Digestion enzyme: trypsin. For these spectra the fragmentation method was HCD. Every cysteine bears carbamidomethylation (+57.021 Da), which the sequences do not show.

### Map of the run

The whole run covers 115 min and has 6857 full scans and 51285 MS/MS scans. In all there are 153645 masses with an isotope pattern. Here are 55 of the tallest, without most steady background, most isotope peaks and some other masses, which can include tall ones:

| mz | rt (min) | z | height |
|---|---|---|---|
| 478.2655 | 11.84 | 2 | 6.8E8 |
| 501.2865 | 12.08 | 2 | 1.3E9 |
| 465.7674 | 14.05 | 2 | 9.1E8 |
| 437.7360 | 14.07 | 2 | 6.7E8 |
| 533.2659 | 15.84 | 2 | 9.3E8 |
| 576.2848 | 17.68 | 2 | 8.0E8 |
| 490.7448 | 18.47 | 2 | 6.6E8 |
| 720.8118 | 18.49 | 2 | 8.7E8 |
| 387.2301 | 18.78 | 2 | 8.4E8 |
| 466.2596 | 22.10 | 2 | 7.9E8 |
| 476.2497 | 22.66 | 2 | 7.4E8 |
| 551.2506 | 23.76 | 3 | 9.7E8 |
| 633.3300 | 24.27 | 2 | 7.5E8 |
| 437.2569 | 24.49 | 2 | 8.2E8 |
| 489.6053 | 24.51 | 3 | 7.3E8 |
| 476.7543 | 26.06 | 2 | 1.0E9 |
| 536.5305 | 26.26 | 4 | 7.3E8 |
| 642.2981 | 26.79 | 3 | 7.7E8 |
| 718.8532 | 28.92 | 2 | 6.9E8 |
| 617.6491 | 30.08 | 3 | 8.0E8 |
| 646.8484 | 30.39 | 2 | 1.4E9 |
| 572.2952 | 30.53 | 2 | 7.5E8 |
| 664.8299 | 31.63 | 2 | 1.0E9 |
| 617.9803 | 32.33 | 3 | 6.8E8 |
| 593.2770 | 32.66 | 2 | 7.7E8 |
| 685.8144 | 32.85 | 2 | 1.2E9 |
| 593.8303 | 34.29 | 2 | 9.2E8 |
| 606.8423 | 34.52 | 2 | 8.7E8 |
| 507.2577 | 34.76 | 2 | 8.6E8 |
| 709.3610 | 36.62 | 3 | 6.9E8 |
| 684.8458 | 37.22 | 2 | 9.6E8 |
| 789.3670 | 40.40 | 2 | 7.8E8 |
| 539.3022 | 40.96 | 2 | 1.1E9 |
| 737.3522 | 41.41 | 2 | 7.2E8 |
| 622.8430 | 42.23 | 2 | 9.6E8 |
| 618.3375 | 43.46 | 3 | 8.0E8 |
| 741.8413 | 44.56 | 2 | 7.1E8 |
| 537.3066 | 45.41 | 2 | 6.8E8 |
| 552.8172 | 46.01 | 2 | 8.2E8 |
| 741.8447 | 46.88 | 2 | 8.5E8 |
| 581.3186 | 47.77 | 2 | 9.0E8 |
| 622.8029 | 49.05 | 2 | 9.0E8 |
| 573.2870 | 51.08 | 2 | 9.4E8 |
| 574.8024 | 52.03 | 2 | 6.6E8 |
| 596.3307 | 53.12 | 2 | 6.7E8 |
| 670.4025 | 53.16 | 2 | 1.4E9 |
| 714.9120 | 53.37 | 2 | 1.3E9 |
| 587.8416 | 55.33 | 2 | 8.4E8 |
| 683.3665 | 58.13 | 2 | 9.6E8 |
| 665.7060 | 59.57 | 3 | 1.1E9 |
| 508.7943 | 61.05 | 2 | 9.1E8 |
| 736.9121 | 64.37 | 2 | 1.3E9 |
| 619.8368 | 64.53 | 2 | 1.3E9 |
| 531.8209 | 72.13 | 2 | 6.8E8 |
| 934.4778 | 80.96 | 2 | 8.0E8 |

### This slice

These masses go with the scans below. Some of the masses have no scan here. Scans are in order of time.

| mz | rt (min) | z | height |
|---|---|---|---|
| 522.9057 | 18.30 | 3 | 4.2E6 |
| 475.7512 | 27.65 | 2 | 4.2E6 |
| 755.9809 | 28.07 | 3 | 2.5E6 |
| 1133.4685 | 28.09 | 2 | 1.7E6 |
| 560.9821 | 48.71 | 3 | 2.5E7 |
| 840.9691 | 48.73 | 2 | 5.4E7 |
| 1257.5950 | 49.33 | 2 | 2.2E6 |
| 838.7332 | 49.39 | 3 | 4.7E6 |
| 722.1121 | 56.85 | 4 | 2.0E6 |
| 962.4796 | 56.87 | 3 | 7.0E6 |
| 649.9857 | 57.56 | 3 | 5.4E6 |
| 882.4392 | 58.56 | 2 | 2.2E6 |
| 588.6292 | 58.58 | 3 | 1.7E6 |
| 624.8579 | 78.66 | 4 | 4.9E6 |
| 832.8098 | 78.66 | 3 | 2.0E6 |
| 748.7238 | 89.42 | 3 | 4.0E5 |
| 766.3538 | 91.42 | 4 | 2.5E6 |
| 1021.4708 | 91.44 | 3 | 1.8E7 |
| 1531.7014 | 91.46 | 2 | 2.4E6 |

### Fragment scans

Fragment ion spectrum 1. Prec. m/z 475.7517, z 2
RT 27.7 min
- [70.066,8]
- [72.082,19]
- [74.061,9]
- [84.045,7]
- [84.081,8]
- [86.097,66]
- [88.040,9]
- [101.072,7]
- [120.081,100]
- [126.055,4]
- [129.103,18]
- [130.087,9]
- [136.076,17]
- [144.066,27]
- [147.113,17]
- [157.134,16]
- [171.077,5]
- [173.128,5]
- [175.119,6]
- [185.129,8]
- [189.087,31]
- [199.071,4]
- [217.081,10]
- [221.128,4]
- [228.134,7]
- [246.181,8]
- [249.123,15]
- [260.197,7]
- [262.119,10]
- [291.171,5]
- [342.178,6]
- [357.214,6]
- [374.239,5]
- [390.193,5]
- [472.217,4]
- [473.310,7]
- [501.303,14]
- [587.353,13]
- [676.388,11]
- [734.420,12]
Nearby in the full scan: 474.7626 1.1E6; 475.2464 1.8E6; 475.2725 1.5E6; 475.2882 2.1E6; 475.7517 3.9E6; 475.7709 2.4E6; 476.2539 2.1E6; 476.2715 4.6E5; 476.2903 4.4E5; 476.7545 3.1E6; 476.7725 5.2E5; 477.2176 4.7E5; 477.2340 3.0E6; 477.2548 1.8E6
Match: DTFNVQVK
ID confidence: high, 99%
Other possibilities: n/a
Annotated peaks: {"imm(V)": 72.082, "imm(T)": 74.061, "imm(Q-NH3)": 84.045, "imm(K-NH3)": 84.081, "a1": 88.040, "imm(Q)": 101.072, "imm(F)": 120.081, "y1-H2O": 129.103, "y1-NH3": 130.087, "y1": 147.113, "a2": 189.087, "b2-H2O": 199.071, "b2": 217.081, "internal TF-CO": 221.128, "internal VQ": 228.134, "y2": 246.181, "internal TF": 249.123, "internal FN": 262.119, "internal NVQ": 342.178, "y3-NH3": 357.214, "y3": 374.239, "y4": 473.310, "y5": 587.353, "y6": 734.420}

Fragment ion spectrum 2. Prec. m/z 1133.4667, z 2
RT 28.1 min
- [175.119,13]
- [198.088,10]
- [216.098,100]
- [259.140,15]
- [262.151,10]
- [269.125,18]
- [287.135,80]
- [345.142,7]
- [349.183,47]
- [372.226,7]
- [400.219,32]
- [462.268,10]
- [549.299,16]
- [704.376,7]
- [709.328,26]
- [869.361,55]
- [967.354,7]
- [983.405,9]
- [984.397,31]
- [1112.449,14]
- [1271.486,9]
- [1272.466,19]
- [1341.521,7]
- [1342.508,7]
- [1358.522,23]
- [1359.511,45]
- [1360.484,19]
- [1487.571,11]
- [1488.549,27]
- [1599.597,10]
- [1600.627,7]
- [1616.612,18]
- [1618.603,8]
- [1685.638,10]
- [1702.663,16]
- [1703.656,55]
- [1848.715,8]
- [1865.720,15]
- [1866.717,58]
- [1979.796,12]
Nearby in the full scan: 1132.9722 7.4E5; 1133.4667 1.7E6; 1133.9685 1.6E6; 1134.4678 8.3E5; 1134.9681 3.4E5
Match: NTAIYSQESCQN[Deamidated]CCSISSR
ID confidence: fairly high, 90%
Other possibilities: NTAIYSQESCQ[Deamidated]NCCSISSR [very low, 5%]
The peaks do not settle the modification site.
Annotated peaks, assuming the first: {"y1": 175.119, "b2-H2O": 198.088, "b2": 216.098, "a3": 259.140, "y2": 262.151, "b3-H2O": 269.125, "b3": 287.135, "internal SQE": 345.142, "y3": 349.183, "a4": 372.226, "b4": 400.219, "y4": 462.268, "y5": 549.299, "y6": 709.328, "y7": 869.361, "y8-NH3": 967.354, "y8": 984.397, "y9": 1112.449, "y11": 1359.511, "y12": 1488.549, "y13-NH3": 1599.597, "y13": 1616.612, "y14-H2O": 1685.638, "y14": 1703.656, "y15": 1866.717, "y16": 1979.796}

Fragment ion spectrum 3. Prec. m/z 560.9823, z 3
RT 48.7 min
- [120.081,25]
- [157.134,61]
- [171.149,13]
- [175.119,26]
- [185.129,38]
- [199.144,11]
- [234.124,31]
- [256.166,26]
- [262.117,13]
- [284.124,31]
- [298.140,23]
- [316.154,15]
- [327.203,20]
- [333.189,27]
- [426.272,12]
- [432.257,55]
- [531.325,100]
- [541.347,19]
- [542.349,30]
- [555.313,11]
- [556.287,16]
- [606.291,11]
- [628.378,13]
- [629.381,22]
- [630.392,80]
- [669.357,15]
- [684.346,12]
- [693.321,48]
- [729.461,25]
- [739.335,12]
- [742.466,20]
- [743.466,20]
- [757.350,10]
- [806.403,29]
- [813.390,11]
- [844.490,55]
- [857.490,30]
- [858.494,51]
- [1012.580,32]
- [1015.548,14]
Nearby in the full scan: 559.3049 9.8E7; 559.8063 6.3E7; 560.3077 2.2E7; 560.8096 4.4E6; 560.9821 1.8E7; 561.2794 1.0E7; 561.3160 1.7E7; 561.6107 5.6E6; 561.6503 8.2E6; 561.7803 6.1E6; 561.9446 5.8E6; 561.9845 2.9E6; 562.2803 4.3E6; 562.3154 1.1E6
Match: AIAAVENPADVVVVSAR
ID confidence: high, 99%
Other possibilities: n/a
Annotated peaks: {"a2": 157.134, "internal VV-CO": 171.149, "y1": 175.119, "b2": 185.129, "internal VV": 199.144, "b3": 256.166, "internal PAD": 284.124, "b4": 327.203, "y3": 333.189, "b5": 426.272, "y4": 432.257, "y5": 531.325, "b6": 555.313, "y6": 630.392, "b7": 669.357, "y7": 729.461, "y8": 844.490, "y10": 1012.580}

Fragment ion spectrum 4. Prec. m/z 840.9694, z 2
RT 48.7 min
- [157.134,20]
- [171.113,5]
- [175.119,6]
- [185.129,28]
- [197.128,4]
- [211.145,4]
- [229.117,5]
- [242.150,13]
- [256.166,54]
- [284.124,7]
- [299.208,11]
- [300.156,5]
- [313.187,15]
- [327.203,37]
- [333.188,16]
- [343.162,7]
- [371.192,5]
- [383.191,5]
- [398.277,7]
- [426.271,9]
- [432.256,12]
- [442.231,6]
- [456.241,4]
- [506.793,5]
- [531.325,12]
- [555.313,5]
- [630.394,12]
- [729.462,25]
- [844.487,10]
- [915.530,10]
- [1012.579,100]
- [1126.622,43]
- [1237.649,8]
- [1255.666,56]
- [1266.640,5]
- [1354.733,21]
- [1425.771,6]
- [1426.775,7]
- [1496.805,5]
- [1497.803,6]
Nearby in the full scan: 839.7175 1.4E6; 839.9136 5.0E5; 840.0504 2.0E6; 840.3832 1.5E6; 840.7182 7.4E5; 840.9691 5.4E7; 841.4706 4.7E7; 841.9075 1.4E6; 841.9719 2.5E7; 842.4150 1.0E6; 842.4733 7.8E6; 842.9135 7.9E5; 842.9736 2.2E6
Same neutral mass as scan 3, at another charge and at about the same time. The peaks in common include that scan's y1, y3, y4, y5, y6, y7, y8 and y10.
Match: AIAAVENPADVVVVSAR
ID confidence: high, 99%
Other possibilities: n/a
Annotated peaks: {"a2": 157.134, "internal AV": 171.113, "y1": 175.119, "b2": 185.129, "internal VE": 229.117, "internal AAV": 242.150, "b3": 256.166, "internal PAD": 284.124, "a4": 299.208, "internal AVE": 300.156, "b4": 327.203, "y3": 333.188, "internal VEN": 343.162, "internal AAVE": 371.192, "internal PADV": 383.191, "a5": 398.277, "b5": 426.271, "y4": 432.256, "y10^2": 506.793, "y5": 531.325, "b6": 555.313, "y6": 630.394, "y7": 729.462, "y8": 844.487, "y9": 915.530, "y10": 1012.579, "y11": 1126.622, "y12-H2O": 1237.649, "y12": 1255.666, "y13": 1354.733, "y14": 1425.771, "y14 iso1": 1426.775, "y15": 1496.805, "y15 iso1": 1497.803}

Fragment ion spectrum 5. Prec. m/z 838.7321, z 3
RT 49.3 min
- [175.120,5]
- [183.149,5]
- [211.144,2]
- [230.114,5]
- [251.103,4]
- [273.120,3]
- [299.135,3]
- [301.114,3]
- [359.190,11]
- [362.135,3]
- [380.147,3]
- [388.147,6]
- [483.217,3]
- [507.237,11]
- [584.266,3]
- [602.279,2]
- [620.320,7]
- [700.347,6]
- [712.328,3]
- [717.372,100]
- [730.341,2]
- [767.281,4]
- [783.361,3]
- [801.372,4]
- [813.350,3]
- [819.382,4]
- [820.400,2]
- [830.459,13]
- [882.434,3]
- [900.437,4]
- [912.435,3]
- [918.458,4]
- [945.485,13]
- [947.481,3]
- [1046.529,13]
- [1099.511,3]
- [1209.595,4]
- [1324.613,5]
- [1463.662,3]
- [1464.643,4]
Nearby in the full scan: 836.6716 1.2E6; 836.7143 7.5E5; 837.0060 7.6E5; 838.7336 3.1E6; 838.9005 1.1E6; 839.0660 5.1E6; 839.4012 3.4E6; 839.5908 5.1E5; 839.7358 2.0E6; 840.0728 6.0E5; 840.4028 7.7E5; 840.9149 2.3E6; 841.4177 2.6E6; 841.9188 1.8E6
Match: GATSTTTQAVSGQDYTDIPLSNMR
ID confidence: high, 99%
Other possibilities: n/a
Annotated peaks: {"y1": 175.120, "internal IP-CO": 183.149, "internal IP": 211.144, "b3": 230.114, "internal SGQ": 273.120, "b4-H2O": 299.135, "internal GQD": 301.114, "y6^2": 359.190, "internal DYT-H2O": 362.135, "internal DYT": 380.147, "internal SGQD": 388.147, "y4": 507.237, "b7-H2O": 602.279, "y5": 620.320, "y6-NH3": 700.347, "y6": 717.372, "b8-H2O": 730.341, "b9-H2O": 801.372, "b9": 819.382, "y7": 830.459, "b10-H2O": 900.437, "b10": 918.458, "y8": 945.485, "y9": 1046.529, "y20^2": 1099.511, "y10": 1209.595, "y11": 1324.613}

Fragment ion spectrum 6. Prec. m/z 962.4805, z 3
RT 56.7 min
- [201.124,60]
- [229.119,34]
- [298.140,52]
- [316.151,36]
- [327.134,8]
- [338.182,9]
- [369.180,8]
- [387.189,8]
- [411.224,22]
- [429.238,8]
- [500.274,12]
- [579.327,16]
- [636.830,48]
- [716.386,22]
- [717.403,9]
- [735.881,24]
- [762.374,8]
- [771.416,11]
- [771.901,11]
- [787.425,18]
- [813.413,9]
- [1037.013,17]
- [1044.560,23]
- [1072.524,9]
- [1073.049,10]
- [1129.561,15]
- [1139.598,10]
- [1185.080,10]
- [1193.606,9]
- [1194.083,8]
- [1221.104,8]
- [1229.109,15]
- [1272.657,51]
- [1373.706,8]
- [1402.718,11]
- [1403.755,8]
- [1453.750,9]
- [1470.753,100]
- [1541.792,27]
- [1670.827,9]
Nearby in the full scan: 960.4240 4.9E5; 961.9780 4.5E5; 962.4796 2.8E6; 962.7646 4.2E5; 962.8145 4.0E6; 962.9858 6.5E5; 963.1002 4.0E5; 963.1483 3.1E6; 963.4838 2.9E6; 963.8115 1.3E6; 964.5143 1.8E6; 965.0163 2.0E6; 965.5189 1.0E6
Match: DLSLAQNASTNTQAPTPMGSLAHQIYR
ID confidence: high, 99%
Other possibilities: n/a
Annotated peaks: {"a2": 201.124, "b2": 229.119, "b3-H2O": 298.140, "b3": 316.151, "y2": 338.182, "b4-H2O": 411.224, "b4": 429.238, "b5": 500.274, "y4": 579.327, "y11^2": 636.830, "y5": 716.386, "y13^2": 735.881, "y6": 787.425, "b8": 813.413, "y19^2": 1037.013, "y9": 1044.560, "y20^2": 1072.524, "y21^2": 1129.561, "y22-NH3^2": 1185.080, "y23^2": 1229.109, "y11": 1272.657, "y12": 1373.706, "y13": 1470.753, "y14": 1541.792}

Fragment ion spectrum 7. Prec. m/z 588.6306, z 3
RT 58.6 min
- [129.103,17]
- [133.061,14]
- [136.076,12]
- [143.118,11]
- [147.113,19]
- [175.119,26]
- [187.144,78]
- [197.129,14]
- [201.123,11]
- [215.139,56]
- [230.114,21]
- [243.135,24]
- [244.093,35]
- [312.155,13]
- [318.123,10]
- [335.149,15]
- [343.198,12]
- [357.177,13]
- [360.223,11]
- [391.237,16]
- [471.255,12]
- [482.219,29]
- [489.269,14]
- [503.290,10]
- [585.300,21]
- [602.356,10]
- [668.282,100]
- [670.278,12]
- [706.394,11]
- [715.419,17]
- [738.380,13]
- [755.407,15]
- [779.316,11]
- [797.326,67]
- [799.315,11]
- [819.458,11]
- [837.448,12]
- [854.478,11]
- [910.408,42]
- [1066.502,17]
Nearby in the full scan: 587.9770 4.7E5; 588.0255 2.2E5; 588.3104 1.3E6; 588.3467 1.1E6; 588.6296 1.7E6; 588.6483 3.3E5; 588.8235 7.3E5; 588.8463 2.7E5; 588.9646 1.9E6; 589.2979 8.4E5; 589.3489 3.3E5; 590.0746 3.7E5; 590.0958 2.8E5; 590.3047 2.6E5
Match: TQLQNIGVLEGEFCR
ID confidence: high, 99%
Other possibilities: n/a
Annotated peaks: {"y1": 175.119, "internal LE-CO": 215.139, "b2": 230.114, "internal LE": 243.135, "y2-NH3": 318.123, "y2": 335.149, "b3": 343.198, "b4": 471.255, "y3": 482.219, "b5": 585.300, "y5": 668.282, "b7-NH3": 738.380, "b7": 755.407, "y6-H2O": 779.316, "y6": 797.326, "b8-NH3": 837.448, "b8": 854.478, "y7": 910.408, "y9": 1066.502}

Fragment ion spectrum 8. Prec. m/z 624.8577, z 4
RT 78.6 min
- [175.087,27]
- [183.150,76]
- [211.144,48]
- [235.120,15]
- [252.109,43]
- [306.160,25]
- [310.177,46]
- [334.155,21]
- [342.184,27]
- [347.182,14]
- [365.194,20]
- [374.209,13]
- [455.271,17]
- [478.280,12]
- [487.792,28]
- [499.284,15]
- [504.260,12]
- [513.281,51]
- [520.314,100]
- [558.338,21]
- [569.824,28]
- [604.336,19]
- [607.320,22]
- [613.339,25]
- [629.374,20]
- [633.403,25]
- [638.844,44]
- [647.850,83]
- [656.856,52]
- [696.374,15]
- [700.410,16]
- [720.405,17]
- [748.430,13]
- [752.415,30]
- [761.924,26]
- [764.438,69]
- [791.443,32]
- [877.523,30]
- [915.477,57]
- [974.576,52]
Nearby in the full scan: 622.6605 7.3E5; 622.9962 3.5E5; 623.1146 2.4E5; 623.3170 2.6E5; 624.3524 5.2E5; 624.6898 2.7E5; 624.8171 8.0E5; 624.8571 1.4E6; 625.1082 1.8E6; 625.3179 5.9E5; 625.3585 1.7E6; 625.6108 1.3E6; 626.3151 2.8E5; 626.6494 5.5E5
Match: HNLLEIAPHLSSPLPIMLPIYK
ID confidence: high, 99%
Other possibilities: n/a
Annotated peaks: {"internal PL-CO": 183.150, "internal PL": 211.144, "internal PH": 235.120, "b2": 252.109, "y2": 310.177, "internal PIM": 342.184, "b3-H2O": 347.182, "b3": 365.194, "y6-NH3^2": 374.209, "internal LPIM": 455.271, "b4": 478.280, "y8^2": 487.792, "b9^2": 513.281, "y4": 520.314, "b10^2": 569.824, "b11-H2O^2": 604.336, "b5": 607.320, "b11^2": 613.339, "y5": 633.403, "b12-H2O^2": 647.850, "b12^2": 656.856, "b13-H2O^2": 696.374, "b6": 720.405, "b14^2": 761.924, "y6": 764.438, "b7": 791.443, "y7": 877.523, "y8": 974.576}

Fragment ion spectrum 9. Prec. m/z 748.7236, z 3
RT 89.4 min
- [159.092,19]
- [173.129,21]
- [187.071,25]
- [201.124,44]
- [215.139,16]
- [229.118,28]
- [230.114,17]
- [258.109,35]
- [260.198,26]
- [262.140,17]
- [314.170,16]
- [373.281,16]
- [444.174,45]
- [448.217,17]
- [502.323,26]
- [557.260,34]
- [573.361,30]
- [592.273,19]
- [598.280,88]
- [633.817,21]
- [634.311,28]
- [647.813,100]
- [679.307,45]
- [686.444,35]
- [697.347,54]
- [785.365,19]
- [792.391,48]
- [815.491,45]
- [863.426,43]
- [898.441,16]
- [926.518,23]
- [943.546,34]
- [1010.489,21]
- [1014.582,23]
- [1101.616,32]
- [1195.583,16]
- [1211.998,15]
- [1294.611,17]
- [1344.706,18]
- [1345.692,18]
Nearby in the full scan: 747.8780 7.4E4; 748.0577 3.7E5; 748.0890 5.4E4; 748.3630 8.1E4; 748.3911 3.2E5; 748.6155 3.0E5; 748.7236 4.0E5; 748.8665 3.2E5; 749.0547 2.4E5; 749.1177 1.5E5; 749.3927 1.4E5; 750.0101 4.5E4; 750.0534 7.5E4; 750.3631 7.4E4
Match: none found
Part of the spectrum fits: SLTGHNHFVSDVVISSDGQFALSGSWDK/4 at m/z 748.36, with b2 201.124, y2 262.140, y3 448.217, y5 592.273, y6 679.307, y7 792.391, y8 863.426, y9 1010.489, b12 1294.611

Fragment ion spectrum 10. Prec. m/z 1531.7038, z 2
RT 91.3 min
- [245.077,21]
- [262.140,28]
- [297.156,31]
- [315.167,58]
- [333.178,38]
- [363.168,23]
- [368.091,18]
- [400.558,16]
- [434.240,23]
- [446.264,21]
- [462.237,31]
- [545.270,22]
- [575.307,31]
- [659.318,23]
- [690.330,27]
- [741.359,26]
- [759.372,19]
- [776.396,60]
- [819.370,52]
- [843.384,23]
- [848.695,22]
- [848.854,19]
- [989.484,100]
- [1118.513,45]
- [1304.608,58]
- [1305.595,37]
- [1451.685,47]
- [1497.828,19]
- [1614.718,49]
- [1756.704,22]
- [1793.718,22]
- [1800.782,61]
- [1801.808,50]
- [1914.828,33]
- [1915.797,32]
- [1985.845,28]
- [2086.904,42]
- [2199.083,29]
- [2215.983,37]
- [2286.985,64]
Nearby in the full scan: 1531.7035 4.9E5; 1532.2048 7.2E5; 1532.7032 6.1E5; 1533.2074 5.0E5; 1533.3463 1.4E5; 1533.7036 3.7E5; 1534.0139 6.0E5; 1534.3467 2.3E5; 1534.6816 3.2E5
Match: NSIFTNVAETANGEYFWEGLEDEIADK
ID confidence: high, 99%
Other possibilities: n/a
Annotated peaks: {"internal ED": 245.077, "y2": 262.140, "b3-H2O": 297.156, "b3": 315.167, "y3": 333.178, "internal FTN": 363.168, "a4": 434.240, "y4": 446.264, "b4": 462.237, "b5-H2O": 545.270, "y5": 575.307, "b6-H2O": 659.318, "y6": 690.330, "b7-NH3": 759.372, "b7": 776.396, "y7": 819.370, "y9": 989.484, "y10": 1118.513, "y11": 1304.608, "y12": 1451.685, "y13": 1614.718, "y15": 1800.782, "y16": 1914.828, "y17": 1985.845, "y18": 2086.904, "y19": 2215.983, "y20": 2286.985}

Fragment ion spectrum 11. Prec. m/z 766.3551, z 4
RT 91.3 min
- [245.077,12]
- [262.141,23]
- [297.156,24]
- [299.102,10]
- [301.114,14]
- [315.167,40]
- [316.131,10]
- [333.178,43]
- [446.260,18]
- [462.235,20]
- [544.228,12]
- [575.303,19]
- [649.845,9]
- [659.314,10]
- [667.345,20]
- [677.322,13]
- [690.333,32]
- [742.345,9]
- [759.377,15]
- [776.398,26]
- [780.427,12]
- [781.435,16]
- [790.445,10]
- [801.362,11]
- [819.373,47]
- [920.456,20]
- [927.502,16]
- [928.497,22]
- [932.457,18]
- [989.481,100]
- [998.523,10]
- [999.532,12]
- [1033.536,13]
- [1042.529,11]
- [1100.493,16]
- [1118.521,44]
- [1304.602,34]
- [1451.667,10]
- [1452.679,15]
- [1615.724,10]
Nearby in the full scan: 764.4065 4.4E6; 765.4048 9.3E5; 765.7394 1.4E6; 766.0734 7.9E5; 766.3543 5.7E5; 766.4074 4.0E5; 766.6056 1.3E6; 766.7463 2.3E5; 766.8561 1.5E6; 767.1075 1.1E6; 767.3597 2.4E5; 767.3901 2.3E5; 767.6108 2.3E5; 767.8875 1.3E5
Same neutral mass as scan 10, at another charge and at about the same time. Shared peaks include that scan's y4, y5, y6, y7, y9, y10, y11 and y12.
Match: NSIFTNVAETANGEYFWEGLEDEIADK
ID confidence: high, 99%
Other possibilities: n/a
Annotated peaks: {"internal ED": 245.077, "y2": 262.141, "b3-H2O": 297.156, "internal NGE": 301.114, "b3": 315.167, "internal WE": 316.131, "y3": 333.178, "y4": 446.260, "b4": 462.235, "y5": 575.303, "b6-H2O": 659.314, "b6": 677.322, "y6": 690.333, "b7-NH3": 759.377, "b7": 776.398, "y7-H2O": 801.362, "y7": 819.373, "y8": 932.457, "y9": 989.481, "y10": 1118.521, "y11": 1304.602, "y12": 1451.667, "y12 iso1": 1452.679}

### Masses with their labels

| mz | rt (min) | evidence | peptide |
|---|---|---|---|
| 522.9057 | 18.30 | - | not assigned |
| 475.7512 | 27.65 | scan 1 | DTFNVQVK |
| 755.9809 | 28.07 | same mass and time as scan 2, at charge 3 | NTAIYSQESCQN[Deamidated]CCSISSR (site uncertain) |
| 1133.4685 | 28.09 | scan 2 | NTAIYSQESCQN[Deamidated]CCSISSR (site uncertain) |
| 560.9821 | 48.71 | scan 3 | AIAAVENPADVVVVSAR |
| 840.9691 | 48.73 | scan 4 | AIAAVENPADVVVVSAR |
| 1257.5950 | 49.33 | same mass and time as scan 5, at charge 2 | GATSTTTQAVSGQDYTDIPLSNMR |
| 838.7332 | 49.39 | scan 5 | GATSTTTQAVSGQDYTDIPLSNMR |
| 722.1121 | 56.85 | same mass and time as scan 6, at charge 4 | DLSLAQNASTNTQAPTPMGSLAHQIYR |
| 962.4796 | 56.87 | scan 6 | DLSLAQNASTNTQAPTPMGSLAHQIYR |
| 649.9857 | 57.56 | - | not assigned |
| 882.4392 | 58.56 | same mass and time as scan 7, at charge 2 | TQLQNIGVLEGEFCR |
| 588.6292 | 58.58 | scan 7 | TQLQNIGVLEGEFCR |
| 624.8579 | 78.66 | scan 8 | HNLLEIAPHLSSPLPIMLPIYK |
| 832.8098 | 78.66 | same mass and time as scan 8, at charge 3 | HNLLEIAPHLSSPLPIMLPIYK |
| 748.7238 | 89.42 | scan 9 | not assigned |
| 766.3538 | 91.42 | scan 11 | NSIFTNVAETANGEYFWEGLEDEIADK |
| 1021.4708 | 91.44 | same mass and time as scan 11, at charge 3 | NSIFTNVAETANGEYFWEGLEDEIADK |
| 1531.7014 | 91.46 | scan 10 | NSIFTNVAETANGEYFWEGLEDEIADK |